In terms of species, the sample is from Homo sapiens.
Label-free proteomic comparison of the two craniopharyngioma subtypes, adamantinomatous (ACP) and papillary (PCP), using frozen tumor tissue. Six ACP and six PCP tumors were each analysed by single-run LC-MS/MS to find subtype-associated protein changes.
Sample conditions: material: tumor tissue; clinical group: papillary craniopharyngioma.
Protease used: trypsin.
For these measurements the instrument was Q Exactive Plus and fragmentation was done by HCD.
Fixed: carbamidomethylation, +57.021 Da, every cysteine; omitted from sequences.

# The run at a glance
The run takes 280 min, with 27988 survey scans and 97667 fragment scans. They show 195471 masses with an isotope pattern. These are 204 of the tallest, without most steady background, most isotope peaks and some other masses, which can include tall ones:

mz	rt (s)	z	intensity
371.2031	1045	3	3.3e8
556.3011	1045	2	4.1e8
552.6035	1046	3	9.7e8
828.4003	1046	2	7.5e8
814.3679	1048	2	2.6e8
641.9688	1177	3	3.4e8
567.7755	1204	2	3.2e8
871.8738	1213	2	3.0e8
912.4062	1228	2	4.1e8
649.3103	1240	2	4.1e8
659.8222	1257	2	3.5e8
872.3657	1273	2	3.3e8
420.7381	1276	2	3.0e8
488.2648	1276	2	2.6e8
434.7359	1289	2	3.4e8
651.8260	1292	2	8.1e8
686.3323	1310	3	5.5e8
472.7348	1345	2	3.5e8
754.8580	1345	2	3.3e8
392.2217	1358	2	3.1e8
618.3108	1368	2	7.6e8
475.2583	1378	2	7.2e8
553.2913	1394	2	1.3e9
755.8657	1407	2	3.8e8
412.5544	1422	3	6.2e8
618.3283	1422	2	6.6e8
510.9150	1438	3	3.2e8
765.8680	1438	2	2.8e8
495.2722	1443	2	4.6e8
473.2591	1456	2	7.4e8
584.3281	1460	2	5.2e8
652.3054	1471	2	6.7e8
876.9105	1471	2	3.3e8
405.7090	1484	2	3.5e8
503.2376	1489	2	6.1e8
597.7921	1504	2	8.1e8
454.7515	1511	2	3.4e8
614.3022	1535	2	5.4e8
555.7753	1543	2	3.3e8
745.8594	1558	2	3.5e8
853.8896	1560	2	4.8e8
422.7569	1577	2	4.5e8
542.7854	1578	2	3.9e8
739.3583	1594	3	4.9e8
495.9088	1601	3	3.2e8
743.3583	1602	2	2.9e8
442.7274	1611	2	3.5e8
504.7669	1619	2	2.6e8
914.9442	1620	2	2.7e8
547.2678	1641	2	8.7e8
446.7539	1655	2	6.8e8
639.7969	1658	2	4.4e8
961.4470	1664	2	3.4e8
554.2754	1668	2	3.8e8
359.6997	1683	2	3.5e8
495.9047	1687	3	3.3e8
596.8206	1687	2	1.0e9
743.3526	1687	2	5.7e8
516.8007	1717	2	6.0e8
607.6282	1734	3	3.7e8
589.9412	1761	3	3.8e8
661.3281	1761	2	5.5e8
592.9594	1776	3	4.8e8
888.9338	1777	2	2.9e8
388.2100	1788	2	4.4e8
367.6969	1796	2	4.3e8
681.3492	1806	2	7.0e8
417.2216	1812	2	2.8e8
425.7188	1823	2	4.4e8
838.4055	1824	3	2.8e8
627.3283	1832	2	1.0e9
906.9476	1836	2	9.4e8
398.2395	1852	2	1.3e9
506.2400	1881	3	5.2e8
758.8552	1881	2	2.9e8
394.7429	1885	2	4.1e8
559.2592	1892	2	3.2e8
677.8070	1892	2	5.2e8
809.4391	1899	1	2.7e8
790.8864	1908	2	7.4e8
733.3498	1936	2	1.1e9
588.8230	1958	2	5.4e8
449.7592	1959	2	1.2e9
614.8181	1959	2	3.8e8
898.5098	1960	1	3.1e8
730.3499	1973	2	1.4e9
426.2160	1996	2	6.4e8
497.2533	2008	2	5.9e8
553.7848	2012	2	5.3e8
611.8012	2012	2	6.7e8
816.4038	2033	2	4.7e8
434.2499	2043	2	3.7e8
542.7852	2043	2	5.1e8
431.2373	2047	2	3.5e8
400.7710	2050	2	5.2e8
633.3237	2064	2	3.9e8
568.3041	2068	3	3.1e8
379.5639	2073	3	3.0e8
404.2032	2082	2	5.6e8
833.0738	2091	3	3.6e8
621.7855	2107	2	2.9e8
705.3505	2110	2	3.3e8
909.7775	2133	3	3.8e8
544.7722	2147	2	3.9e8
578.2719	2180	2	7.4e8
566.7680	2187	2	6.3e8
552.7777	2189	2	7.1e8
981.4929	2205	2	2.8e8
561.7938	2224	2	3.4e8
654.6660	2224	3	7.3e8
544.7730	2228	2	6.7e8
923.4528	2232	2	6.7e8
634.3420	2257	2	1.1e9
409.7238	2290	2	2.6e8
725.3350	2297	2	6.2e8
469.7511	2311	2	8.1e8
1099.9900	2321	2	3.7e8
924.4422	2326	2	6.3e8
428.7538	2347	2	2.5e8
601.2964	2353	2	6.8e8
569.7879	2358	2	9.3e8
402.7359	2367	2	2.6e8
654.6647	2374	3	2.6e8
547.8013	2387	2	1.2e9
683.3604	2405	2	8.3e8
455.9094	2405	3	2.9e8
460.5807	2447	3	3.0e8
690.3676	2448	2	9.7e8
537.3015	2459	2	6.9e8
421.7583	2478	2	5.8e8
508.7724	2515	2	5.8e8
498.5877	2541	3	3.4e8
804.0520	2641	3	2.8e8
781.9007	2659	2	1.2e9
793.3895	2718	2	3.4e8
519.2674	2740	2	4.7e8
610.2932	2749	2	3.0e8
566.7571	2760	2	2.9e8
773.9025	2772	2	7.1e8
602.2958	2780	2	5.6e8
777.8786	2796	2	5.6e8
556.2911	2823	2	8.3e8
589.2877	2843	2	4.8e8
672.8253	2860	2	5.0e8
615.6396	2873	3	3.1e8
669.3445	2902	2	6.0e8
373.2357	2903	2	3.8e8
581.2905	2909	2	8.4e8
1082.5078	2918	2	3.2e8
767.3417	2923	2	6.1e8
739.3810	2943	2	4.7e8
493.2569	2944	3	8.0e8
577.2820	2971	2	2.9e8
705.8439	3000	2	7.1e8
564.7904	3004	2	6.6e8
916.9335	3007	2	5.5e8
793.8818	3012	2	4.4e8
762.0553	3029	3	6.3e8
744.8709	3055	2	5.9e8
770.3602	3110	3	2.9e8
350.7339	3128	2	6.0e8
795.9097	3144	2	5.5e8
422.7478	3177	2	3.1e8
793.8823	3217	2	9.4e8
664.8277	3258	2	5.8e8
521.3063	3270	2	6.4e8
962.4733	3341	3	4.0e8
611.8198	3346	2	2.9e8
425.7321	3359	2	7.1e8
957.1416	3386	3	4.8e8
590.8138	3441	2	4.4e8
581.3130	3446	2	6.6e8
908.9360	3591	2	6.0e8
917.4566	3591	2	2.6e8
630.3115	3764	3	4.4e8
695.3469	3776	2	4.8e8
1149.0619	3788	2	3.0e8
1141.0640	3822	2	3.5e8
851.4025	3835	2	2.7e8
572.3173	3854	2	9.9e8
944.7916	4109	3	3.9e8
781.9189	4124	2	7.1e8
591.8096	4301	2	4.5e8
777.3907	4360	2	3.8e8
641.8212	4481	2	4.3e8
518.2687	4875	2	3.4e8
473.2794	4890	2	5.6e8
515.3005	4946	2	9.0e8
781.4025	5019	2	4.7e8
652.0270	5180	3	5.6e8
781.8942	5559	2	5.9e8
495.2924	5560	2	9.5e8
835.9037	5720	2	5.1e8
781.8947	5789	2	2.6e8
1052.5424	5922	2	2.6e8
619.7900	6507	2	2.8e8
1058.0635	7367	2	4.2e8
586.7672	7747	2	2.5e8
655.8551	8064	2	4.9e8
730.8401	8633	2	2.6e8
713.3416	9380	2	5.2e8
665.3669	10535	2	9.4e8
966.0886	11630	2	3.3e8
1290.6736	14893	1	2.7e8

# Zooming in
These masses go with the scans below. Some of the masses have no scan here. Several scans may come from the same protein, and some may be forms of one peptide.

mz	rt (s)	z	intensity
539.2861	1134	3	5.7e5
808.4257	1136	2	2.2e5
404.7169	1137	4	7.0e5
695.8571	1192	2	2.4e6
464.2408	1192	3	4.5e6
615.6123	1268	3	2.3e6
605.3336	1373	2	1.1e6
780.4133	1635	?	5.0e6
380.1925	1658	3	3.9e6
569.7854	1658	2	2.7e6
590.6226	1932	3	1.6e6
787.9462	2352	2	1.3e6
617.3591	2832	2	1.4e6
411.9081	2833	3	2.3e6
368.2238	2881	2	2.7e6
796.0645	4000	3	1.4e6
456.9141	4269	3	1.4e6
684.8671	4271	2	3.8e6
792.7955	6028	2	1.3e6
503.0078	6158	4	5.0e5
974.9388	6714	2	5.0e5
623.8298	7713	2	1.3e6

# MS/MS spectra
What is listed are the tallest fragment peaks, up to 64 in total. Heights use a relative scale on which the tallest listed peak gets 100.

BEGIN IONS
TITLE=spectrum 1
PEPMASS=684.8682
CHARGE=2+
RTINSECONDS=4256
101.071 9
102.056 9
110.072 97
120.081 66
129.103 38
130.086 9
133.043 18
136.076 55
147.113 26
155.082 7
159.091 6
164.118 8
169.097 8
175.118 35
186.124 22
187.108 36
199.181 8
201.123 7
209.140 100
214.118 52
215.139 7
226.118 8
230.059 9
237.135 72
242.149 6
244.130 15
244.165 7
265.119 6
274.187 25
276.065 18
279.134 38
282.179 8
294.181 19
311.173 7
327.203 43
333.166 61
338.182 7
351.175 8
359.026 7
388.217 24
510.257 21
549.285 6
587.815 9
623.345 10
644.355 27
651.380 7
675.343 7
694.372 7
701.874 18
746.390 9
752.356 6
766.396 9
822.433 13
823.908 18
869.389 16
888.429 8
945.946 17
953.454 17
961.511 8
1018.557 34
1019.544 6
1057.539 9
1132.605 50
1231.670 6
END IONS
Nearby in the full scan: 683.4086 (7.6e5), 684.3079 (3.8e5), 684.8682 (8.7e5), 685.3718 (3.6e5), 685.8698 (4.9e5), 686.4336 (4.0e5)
Proposed sequence: HVNPVQALSEFK - secure, 99%
Annotated peaks: 101.071 -> imm Q | 102.056 -> imm E | 110.072 -> imm H | 120.081 -> imm F | 129.103 -> y_1-H2O | 130.086 -> y_1-NH3 | 147.113 -> y_1 | 186.124 -> internal-VN-CO | 201.123 -> internal-LS | 209.140 -> a_2 | 214.118 -> internal-VN | 237.135 -> b_2 | 294.181 -> y_2 | 311.173 -> internal-VNP | 333.166 -> b_3-H2O | 338.182 -> b_6^2+ | 351.175 -> b_3 | 510.257 -> y_4 | 623.345 -> y_5 | 694.372 -> y_6 | 746.390 -> b_7 | 822.433 -> y_7 | 1018.557 -> y_9 | 1057.539 -> b_10-H2O | 1132.605 -> y_10 | 1231.670 -> y_11

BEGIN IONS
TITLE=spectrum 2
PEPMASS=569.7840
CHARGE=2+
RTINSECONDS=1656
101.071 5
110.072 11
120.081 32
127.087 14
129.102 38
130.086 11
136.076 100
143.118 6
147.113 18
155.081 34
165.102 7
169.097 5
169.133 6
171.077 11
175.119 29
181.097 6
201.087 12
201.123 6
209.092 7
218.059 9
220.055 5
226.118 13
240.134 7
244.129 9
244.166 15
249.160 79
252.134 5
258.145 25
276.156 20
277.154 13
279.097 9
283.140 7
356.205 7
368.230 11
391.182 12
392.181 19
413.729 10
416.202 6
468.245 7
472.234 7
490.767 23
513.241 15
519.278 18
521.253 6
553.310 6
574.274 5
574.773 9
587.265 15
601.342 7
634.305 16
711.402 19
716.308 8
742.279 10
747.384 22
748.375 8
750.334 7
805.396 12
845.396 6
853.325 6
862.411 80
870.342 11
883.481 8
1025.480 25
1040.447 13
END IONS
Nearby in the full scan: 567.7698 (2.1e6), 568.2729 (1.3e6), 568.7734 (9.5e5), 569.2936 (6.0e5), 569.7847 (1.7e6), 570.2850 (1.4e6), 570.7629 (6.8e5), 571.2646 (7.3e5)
Proposed sequence: LYDLDKDEK - secure, 99%
Annotated peaks: 129.102 -> y_1-H2O | 130.086 -> y_1-NH3 | 136.076 -> imm Y | 147.113 -> y_1 | 244.129 -> internal-DK | 249.160 -> a_2 | 258.145 -> y_2-H2O | 276.156 -> y_2 | 277.154 -> b_2 | 279.097 -> internal-YD | 391.182 -> y_3 | 392.181 -> b_3 | 513.241 -> y_8^2+ | 519.278 -> y_4 | 634.305 -> y_5 | 747.384 -> y_6 | 748.375 -> b_6 | 845.396 -> b_7-H2O | 862.411 -> y_7 | 1025.480 -> y_8

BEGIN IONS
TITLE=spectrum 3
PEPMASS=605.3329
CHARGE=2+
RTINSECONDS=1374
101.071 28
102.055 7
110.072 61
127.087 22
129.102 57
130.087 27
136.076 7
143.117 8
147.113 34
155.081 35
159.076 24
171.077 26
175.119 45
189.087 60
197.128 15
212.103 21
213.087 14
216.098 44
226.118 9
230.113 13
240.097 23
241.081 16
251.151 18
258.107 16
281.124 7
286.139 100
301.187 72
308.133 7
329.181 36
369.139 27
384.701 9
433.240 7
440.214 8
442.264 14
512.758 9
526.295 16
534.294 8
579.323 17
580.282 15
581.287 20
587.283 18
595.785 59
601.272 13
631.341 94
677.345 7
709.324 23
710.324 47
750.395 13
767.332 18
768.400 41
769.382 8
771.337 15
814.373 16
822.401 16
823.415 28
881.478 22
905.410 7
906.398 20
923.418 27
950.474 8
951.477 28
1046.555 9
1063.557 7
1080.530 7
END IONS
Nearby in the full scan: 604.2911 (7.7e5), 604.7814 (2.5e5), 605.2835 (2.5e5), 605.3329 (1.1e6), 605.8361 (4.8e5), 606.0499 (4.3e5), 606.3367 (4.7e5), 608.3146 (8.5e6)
Proposed sequence: QSILNRHWR - probable, 85%
Annotated peaks: 101.071 -> a_1 | 110.072 -> imm H | 175.119 -> y_1 | 216.098 -> b_2 | 301.187 -> a_3 | 329.181 -> b_3 | 384.701 -> y_5^2+ | 442.264 -> b_4 | 768.400 -> y_5 | 881.478 -> y_6

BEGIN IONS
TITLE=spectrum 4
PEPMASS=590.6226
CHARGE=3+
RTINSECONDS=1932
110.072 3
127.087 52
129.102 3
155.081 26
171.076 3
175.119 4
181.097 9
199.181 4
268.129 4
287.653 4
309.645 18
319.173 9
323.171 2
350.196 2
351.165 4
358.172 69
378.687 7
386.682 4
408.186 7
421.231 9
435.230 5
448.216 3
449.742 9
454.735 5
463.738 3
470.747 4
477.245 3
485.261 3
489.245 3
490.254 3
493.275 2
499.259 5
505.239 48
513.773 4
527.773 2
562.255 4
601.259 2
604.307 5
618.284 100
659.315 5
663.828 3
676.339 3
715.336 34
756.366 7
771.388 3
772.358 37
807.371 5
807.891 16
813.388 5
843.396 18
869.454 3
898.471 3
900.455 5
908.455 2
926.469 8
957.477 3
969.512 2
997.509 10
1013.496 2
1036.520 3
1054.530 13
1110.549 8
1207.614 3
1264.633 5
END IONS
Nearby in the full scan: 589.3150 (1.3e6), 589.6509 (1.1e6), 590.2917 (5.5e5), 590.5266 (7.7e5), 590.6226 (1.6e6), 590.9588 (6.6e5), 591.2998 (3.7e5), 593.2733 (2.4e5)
Proposed sequence: PMRTLPMEPGPGGSEGR with an M+1 precursor - outside chance, 20% or MAQVATGMGSNQITFGR with an M+1 precursor - outside chance, 10%
Another sequence also explains some of the peaks.
Annotated peaks for the leading candidate: 175.119 -> y_1 | 181.097 -> y_3^2+ | 448.216 -> y_4 | 505.239 -> y_5 | 562.255 -> y_6 | 604.307 -> b_11^2+ | 659.315 -> y_7 | 813.388 -> y_9 | 1036.520 -> b_9-NH3 | 1110.549 -> b_10 | 1207.614 -> b_11 | 1264.633 -> b_12

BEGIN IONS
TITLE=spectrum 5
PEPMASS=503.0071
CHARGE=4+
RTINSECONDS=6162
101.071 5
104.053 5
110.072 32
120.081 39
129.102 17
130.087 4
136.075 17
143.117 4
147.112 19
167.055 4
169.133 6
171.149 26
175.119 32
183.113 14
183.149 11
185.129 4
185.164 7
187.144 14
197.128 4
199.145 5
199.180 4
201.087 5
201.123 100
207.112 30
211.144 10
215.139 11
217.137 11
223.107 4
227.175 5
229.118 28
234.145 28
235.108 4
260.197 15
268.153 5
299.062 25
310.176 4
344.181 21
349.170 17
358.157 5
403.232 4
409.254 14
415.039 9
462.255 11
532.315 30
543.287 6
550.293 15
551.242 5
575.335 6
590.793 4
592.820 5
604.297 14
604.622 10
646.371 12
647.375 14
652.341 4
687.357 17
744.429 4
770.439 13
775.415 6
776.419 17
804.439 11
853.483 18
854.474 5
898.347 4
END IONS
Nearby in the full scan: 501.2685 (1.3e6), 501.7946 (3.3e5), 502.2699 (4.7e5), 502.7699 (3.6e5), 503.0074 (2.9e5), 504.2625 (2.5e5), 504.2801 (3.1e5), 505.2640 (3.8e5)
Proposed sequence: VVSSDHEAVN(deam)GILHFIDR - probable, 85%
Annotated peaks: 110.072 -> imm H | 120.081 -> imm F | 171.149 -> a_2 | 175.119 -> y_1 | 199.145 -> b_2 | 344.181 -> y_5^2+ | 403.232 -> y_3 | 462.255 -> y_12^3+ | 543.287 -> y_9^2+ | 550.293 -> y_4 | 592.820 -> y_10^2+ | 604.297 -> y_16^3+ | 687.357 -> y_5

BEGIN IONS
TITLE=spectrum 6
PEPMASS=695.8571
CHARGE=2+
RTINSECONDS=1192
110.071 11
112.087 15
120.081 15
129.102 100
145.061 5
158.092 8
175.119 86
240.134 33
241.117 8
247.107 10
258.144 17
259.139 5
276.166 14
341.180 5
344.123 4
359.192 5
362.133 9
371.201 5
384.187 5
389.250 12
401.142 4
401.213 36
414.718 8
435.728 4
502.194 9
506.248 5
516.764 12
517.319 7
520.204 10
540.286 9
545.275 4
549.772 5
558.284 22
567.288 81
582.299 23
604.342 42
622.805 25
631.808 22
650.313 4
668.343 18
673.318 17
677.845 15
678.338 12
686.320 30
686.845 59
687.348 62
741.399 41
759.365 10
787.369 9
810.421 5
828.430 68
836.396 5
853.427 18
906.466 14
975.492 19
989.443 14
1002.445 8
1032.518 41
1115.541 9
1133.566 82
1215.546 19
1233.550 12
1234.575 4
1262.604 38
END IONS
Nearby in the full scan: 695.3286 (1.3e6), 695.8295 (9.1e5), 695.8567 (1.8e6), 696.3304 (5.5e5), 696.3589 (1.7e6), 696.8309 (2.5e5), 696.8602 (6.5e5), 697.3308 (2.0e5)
Proposed sequence: KETGFSHSQITR - secure, 99%
Annotated peaks: 110.071 -> imm H | 112.087 -> imm R-NH3 | 120.081 -> imm F | 158.092 -> y_1-NH3 | 175.119 -> y_1 | 240.134 -> b_2-H2O | 241.117 -> b_2-NH3 | 258.144 -> b_2 | 259.139 -> y_2-NH3 | 276.166 -> y_2 | 341.180 -> b_3-H2O | 359.192 -> b_3 | 371.201 -> y_6^2+ | 389.250 -> y_3 | 414.718 -> y_7^2+ | 516.764 -> y_9^2+ | 545.275 -> b_5-H2O | 558.284 -> b_10^2+ | 567.288 -> y_10^2+ | 604.342 -> y_5 | 622.805 -> y_11-H2O^2+ | 631.808 -> y_11^2+ | 650.313 -> b_6 | 686.845 -> precursor-H2O^2+ | 687.348 -> precursor-NH3^2+ | 741.399 -> y_6 | 787.369 -> b_7 | 810.421 -> y_7-H2O | 828.430 -> y_7 | 975.492 -> y_8 | 1032.518 -> y_9 | 1115.541 -> b_10 | 1133.566 -> y_10 | 1262.604 -> y_11

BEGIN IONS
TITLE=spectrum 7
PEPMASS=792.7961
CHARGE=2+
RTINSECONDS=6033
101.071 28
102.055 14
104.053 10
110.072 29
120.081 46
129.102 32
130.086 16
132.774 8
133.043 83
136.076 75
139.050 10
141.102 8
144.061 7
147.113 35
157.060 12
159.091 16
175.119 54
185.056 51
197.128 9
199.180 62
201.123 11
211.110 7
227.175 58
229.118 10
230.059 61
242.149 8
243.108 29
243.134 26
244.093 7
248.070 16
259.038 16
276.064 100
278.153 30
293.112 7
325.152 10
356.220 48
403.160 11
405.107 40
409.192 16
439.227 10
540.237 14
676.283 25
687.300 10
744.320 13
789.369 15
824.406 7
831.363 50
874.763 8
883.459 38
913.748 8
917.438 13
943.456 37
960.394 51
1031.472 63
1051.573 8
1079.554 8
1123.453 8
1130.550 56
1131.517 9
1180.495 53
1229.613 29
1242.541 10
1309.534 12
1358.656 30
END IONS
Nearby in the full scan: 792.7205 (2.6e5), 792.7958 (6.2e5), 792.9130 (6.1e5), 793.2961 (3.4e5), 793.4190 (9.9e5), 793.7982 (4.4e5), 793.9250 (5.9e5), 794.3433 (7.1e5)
Proposed sequence: CDEGYESGFMMMK - secure, 99%
Annotated peaks: 102.055 -> imm E | 104.053 -> imm M | 120.081 -> imm F | 129.102 -> y_1-H2O | 130.086 -> y_1-NH3 | 133.043 -> a_1 | 136.076 -> imm Y | 147.113 -> y_1 | 248.070 -> a_2 | 276.064 -> b_2 | 278.153 -> y_2 | 405.107 -> b_3 | 409.192 -> y_3 | 540.237 -> y_4 | 687.300 -> y_5 | 744.320 -> y_6 | 831.363 -> y_7 | 960.394 -> y_8 | 1123.453 -> y_9 | 1180.495 -> y_10 | 1309.534 -> y_11
Likely co-fragmented peptide: ILEVVNQIQDEER [z=2] - 175.119 -> y_1 | 227.175 -> b_2 | 356.220 -> b_3 | 789.369 -> y_6 | 1031.472 -> y_8 | 1229.613 -> y_10 | 1358.656 -> y_11

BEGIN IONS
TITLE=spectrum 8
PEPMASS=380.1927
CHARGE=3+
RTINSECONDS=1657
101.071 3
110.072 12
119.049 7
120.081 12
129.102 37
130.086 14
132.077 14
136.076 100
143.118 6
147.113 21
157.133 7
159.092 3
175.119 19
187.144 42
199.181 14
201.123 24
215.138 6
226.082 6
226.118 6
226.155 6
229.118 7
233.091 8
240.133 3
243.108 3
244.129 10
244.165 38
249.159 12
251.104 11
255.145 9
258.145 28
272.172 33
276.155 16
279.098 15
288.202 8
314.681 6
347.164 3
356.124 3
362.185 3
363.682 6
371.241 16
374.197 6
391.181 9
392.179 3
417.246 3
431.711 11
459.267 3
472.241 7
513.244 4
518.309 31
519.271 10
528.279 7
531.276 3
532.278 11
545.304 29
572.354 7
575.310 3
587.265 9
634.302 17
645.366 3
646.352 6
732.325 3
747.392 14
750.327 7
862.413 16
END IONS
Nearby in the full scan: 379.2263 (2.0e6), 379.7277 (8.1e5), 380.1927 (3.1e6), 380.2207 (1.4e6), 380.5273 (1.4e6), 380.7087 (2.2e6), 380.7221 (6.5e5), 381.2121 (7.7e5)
The same neutral mass as scan 2, at another charge and at about the same time. Recurring here: that scan's y_1, y_2, y_3, y_4, y_5, y_6, y_7 and y_8^2+.
Proposed sequence: LYDLDKDEK - secure, 99%
Annotated peaks: 129.102 -> y_1-H2O | 130.086 -> y_1-NH3 | 136.076 -> imm Y | 147.113 -> y_1 | 249.159 -> a_2 | 258.145 -> y_2-H2O | 276.155 -> y_2 | 374.197 -> y_6^2+ | 391.181 -> y_3 | 392.179 -> b_3 | 431.711 -> y_7^2+ | 472.241 -> internal-DLDK | 513.244 -> y_8^2+ | 519.271 -> y_4 | 634.302 -> y_5 | 747.392 -> y_6 | 862.413 -> y_7

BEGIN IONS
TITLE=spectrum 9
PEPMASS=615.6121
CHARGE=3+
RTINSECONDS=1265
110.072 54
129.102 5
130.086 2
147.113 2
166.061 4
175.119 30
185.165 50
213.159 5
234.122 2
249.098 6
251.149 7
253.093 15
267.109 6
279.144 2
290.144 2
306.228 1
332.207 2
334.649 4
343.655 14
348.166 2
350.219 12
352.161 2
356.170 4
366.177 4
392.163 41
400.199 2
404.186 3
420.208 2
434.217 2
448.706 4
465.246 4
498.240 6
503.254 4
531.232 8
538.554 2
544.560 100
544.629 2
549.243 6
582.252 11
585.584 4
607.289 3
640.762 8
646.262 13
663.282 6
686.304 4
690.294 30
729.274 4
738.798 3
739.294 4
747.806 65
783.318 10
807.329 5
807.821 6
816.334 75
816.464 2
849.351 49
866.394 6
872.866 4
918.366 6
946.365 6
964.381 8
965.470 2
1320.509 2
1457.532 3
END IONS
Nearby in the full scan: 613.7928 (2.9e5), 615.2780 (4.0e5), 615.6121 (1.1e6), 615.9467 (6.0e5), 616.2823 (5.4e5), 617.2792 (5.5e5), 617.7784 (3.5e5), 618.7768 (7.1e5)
Proposed sequence: VIHDVCRN(deam)GECVNDR with an M+1 precursor - probable, 90%
Annotated peaks: 110.072 -> imm H | 175.119 -> y_1 | 185.165 -> a_2 | 213.159 -> b_2 | 251.149 -> internal-IH | 253.093 -> internal-HD | 290.144 -> y_2 | 332.207 -> b_3-H2O | 350.219 -> b_3 | 352.161 -> internal-HDV | 366.177 -> internal-IHD | 404.186 -> y_3 | 465.246 -> b_4 | 498.240 -> b_8^2+ | 503.254 -> y_4 | 531.232 -> internal-DVCR | 544.560 -> y_13^3+ | 582.252 -> y_14^3+ | 640.762 -> y_10^2+ | 646.262 -> y_5-NH3 | 663.282 -> y_5 | 690.294 -> y_11^2+ | 738.798 -> y_12-H2O^2+ | 739.294 -> y_12-NH3^2+ | 747.806 -> y_12^2+ | 807.329 -> y_13-H2O^2+ | 807.821 -> y_13-NH3^2+ | 816.334 -> y_13^2+ | 849.351 -> y_7 | 872.866 -> y_14^2+ | 946.365 -> y_8-H2O | 964.381 -> y_8

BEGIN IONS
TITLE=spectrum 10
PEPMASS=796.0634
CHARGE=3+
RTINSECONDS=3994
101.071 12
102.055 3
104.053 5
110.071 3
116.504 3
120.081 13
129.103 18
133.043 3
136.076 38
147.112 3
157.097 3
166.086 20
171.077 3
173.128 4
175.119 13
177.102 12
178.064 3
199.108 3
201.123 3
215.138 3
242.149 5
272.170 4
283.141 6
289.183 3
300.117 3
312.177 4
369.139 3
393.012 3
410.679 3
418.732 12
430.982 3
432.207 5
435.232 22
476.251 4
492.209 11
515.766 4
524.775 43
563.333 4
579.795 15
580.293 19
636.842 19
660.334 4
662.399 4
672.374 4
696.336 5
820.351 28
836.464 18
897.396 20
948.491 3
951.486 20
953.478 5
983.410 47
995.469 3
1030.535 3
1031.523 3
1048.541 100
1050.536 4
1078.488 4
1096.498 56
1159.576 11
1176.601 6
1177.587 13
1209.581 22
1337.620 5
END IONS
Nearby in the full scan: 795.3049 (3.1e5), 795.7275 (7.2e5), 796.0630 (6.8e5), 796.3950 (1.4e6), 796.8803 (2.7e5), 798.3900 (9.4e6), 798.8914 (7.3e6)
Proposed sequence: unknown

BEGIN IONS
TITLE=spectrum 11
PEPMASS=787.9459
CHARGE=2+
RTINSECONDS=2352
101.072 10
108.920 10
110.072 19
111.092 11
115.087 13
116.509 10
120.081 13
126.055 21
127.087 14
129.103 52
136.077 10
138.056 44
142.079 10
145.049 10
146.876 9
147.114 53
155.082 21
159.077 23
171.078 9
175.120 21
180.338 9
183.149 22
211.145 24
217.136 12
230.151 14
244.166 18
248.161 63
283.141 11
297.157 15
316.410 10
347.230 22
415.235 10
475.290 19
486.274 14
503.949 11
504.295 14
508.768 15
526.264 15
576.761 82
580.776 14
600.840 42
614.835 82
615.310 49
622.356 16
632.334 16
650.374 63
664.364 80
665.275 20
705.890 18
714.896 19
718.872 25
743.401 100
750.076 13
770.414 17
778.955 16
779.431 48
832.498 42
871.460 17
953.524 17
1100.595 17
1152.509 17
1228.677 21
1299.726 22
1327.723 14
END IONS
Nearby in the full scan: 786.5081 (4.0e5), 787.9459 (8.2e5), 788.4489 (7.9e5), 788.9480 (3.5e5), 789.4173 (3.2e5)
Proposed sequence: RGQCIKPLFGAVTK - secure, 99%
Annotated peaks: 101.072 -> imm Q | 120.081 -> imm F | 129.103 -> y_1-H2O | 147.114 -> y_1 | 183.149 -> internal-PL-CO | 211.145 -> internal-PL | 230.151 -> y_2-H2O | 248.161 -> y_2 | 347.230 -> y_3 | 415.235 -> internal-PLFG | 475.290 -> y_5 | 486.274 -> internal-PLFGA | 614.835 -> b_11^2+ | 615.310 -> b_5 | 622.356 -> y_6 | 664.364 -> b_12^2+ | 705.890 -> b_13-H2O^2+ | 714.896 -> b_13^2+ | 743.401 -> b_6 | 778.955 -> precursor-H2O^2+ | 779.431 -> precursor-NH3^2+ | 832.498 -> y_8 | 953.524 -> b_8 | 1100.595 -> b_9 | 1228.677 -> b_11 | 1327.723 -> b_12

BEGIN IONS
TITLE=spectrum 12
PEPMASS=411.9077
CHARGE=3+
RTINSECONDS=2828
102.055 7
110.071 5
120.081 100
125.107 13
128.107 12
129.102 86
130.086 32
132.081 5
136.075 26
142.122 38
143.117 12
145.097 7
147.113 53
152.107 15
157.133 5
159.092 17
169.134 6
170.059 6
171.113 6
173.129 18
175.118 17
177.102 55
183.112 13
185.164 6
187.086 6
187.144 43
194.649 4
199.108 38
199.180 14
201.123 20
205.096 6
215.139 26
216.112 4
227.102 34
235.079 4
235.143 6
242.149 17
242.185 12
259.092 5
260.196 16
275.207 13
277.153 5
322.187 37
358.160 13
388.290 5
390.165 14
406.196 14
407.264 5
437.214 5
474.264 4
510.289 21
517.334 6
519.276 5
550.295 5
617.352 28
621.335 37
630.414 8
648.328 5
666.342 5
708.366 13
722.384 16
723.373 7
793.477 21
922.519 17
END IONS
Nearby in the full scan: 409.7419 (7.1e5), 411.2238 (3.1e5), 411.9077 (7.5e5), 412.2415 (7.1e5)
Proposed sequence: LTPEYLELKK - secure, 99%
Annotated peaks: 102.055 -> imm E | 129.102 -> y_1-H2O | 130.086 -> y_1-NH3 | 136.075 -> imm Y | 147.113 -> y_1 | 187.144 -> a_2 | 194.649 -> y_3^2+ | 215.139 -> b_2 | 275.207 -> y_2 | 388.290 -> y_3 | 390.165 -> internal-PEY | 406.196 -> internal-EYL | 510.289 -> y_8^2+ | 517.334 -> y_4 | 519.276 -> internal-YLEL | 617.352 -> precursor^2+ | 630.414 -> y_5 | 793.477 -> y_6 | 922.519 -> y_7

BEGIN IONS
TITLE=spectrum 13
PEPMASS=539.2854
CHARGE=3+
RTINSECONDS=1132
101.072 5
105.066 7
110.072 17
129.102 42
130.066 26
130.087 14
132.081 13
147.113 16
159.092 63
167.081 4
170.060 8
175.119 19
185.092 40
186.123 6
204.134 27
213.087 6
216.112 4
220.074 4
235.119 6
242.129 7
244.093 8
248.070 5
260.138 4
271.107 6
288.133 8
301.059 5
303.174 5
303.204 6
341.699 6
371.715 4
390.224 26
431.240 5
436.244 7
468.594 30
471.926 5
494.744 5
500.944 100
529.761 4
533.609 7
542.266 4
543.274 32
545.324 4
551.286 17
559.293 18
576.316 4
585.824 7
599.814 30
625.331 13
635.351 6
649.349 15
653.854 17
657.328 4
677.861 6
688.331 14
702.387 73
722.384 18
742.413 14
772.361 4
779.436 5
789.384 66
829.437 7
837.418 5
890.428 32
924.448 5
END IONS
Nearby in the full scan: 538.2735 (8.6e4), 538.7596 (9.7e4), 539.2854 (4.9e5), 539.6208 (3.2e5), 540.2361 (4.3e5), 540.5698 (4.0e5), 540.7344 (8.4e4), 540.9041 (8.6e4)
Proposed sequence: DPPHRPHPHELVGK - secure, 99%
Annotated peaks: 110.072 -> imm H | 129.102 -> y_1-H2O | 130.087 -> y_1-NH3 | 147.113 -> y_1 | 185.092 -> a_2 | 186.123 -> y_2-H2O | 204.134 -> y_2 | 213.087 -> b_2 | 303.204 -> y_3 | 341.699 -> y_6^2+ | 390.224 -> y_7^2+ | 436.244 -> y_11^3+ | 468.594 -> y_12^3+ | 500.944 -> y_13^3+ | 533.609 -> precursor-NH3^3+ | 545.324 -> y_5 | 576.316 -> y_10-H2O^2+ | 625.331 -> internal-PHRPH | 653.854 -> y_11^2+ | 657.328 -> b_11^2+ | 702.387 -> y_12^2+ | 722.384 -> internal-PPHRPH | 742.413 -> y_13-NH3^2+ | 779.436 -> y_7 | 837.418 -> b_7

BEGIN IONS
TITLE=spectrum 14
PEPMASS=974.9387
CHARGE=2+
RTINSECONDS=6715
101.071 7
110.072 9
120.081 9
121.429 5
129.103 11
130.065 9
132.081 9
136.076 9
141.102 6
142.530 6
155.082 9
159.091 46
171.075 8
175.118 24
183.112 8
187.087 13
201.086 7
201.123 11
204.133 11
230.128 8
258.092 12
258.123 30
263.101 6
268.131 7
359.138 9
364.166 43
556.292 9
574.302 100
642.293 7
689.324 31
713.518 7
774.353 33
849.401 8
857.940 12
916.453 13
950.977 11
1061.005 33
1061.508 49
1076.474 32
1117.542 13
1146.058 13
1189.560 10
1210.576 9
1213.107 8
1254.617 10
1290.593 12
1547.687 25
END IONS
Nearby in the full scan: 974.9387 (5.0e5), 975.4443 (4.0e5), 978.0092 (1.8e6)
Proposed sequence: AWGSPCTLCQVDPICGK - secure, 99%
Annotated peaks: 101.071 -> imm Q | 129.103 -> y_1-H2O | 159.091 -> imm W | 204.133 -> y_2 | 230.128 -> a_2 | 258.092 -> internal-PC | 258.123 -> b_2 | 359.138 -> internal-PCT | 364.166 -> y_3 | 574.302 -> y_5 | 689.324 -> y_6 | 774.353 -> y_13^2+ | 916.453 -> y_8 | 1076.474 -> y_9 | 1189.560 -> y_10 | 1290.593 -> y_11 | 1547.687 -> y_13

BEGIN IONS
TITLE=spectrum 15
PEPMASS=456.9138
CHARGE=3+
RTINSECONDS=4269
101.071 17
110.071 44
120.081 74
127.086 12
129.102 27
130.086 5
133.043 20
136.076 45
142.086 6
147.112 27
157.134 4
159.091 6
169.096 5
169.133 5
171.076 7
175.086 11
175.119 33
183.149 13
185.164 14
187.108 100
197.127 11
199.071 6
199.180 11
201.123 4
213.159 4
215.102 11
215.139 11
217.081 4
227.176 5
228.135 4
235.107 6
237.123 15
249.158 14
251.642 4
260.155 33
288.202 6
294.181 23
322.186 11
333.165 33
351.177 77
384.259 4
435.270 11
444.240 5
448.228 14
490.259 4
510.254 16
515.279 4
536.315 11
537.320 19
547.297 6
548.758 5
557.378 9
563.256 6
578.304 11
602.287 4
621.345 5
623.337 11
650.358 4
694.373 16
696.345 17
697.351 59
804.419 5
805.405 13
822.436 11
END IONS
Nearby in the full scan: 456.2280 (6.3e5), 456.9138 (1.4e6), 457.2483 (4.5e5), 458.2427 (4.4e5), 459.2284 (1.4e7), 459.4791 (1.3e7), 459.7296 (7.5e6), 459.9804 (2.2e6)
Same neutral mass as scan 1, at another charge and at about the same time. The peaks in common include scan 1's b_3, y_1, y_2, y_4, y_5, y_6 and y_7.
Proposed sequence: HVNPVQALSEFK - secure, 99%
Annotated peaks: 101.071 -> imm Q | 110.071 -> imm H | 120.081 -> imm F | 129.102 -> y_1-H2O | 130.086 -> y_1-NH3 | 147.112 -> y_1 | 294.181 -> y_2 | 333.165 -> b_3-H2O | 351.177 -> b_3 | 448.228 -> b_4 | 510.254 -> y_4 | 547.297 -> b_5 | 623.337 -> y_5 | 694.373 -> y_6 | 804.419 -> y_7-H2O | 805.405 -> y_7-NH3 | 822.436 -> y_7

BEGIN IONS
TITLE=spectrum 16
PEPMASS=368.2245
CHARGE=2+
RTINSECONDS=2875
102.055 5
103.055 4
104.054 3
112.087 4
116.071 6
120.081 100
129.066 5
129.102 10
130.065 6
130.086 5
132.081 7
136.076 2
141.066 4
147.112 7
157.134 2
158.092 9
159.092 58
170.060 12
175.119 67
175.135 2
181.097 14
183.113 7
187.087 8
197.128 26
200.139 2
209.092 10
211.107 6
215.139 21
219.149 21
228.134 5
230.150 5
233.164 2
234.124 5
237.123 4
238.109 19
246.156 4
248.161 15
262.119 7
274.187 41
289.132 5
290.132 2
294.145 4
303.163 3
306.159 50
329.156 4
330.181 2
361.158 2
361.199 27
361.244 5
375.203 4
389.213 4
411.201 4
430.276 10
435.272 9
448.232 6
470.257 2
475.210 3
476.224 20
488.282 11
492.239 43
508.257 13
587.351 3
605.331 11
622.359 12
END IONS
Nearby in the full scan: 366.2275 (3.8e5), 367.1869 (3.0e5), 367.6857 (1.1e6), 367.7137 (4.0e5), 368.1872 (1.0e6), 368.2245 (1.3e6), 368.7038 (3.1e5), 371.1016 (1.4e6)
Against scan 11, the neutral mass is about 839.44 Da lighter. The peaks in common include scan 11's y_1, y_2 and y_6. Shifted by that mass: that scan's b_12 to 488.282 (b_5 here).
Proposed sequence: LFGAVTK - uncertain, 50%
Annotated peaks: 120.081 -> imm F | 129.102 -> y_1-H2O | 130.086 -> y_1-NH3 | 147.112 -> y_1 | 228.134 -> internal-GAV | 230.150 -> y_2-H2O | 233.164 -> a_2 | 248.161 -> y_2 | 303.163 -> y_6-NH3^2+ | 375.203 -> internal-FGAV | 389.213 -> b_4 | 488.282 -> b_5 | 605.331 -> y_6-NH3 | 622.359 -> y_6

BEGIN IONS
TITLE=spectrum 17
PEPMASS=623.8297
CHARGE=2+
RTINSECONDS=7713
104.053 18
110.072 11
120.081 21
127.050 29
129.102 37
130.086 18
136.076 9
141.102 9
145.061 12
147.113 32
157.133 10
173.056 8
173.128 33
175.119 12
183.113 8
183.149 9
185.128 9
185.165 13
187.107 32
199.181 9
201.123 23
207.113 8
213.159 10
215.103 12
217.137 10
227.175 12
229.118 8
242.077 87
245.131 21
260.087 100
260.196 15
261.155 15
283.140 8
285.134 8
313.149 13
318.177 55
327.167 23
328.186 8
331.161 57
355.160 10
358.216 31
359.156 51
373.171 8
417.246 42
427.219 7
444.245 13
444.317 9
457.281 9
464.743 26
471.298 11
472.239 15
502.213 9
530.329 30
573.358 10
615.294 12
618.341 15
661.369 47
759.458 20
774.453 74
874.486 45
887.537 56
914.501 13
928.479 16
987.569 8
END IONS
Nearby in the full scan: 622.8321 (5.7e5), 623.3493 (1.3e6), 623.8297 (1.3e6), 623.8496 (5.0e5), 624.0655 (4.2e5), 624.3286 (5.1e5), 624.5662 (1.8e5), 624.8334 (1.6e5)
Proposed sequence: GDSLDSVEALIK - uncertain, 50% or GDSLDSVEALLK - uncertain, 50%
Leucine and isoleucine cannot be told apart here.
Annotated peaks for the leading candidate: 129.102 -> y_1-H2O | 130.086 -> y_1-NH3 | 145.061 -> a_2 | 147.113 -> y_1 | 173.056 -> b_2 | 242.077 -> b_3-H2O | 260.087 -> b_3 | 260.196 -> y_2 | 355.160 -> b_4-H2O | 373.171 -> b_4 | 444.317 -> y_4 | 573.358 -> y_5 | 759.458 -> y_7 | 874.486 -> y_8 | 987.569 -> y_9
Likely co-fragmented peptide: GSDVIIMLVGNK [z=2] - 261.155 -> y_2 | 318.177 -> y_3 | 359.156 -> b_4 | 417.246 -> y_4 | 472.239 -> b_5 | 530.329 -> y_5 | 661.369 -> y_6 | 774.453 -> y_7 | 887.537 -> y_8

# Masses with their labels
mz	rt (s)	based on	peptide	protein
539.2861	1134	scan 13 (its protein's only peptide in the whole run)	DPPHRPHPHELVGK	RELA (rests on one peptide)
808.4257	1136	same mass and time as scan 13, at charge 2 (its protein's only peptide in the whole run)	DPPHRPHPHELVGK	RELA (rests on one peptide)
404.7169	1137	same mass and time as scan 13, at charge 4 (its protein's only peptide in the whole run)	DPPHRPHPHELVGK	RELA (rests on one peptide)
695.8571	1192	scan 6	KETGFSHSQITR	CHP1
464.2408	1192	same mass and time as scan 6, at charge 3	KETGFSHSQITR	CHP1
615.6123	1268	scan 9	VIHDVCRN(deam)GECVNDR with an M+1 precursor	FBN1
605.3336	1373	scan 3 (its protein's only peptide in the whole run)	QSILNRHWR	ZNF181 (rests on one peptide)
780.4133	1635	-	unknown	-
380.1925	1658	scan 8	LYDLDKDEK	CHP1
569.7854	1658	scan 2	LYDLDKDEK	CHP1
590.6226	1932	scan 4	PMRTLPMEPGPGGSEGR with an M+1 precursor (only a guess)	-
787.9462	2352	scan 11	RGQCIKPLFGAVTK	FBN1
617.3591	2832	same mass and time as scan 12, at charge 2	LTPEYLELKK	ERLIN1
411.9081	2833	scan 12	LTPEYLELKK	ERLIN1
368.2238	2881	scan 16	LFGAVTK (uncertain)	FBN1, if the peptide is right
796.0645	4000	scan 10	unknown	-
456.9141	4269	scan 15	HVNPVQALSEFK	CTNNA1
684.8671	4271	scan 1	HVNPVQALSEFK	CTNNA1
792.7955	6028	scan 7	CDEGYESGFMMMK	FBN1
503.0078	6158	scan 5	VVSSDHEAVN(deam)GILHFIDR	STAB1
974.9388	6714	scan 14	AWGSPCTLCQVDPICGK	FBN1
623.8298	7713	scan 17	GDSLDSVEALIK (I or L uncertain)	SPTAN1

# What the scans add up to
- Scans 2, 6 and 8: 2 peptides of Calcineurin B homologous protein 1 (CHP1, Q99653). These scans cover residues 19-30 and 121-129 of its 195 residues.
- Scans 7, 9, 11 and 14: 4 peptides of Fibrillin-1 (FBN1, P35555). These scans cover residues 667-680, 882-898, 1097-1109 and 2408-2422 of its 2871 residues. Scan 16 may belong here too.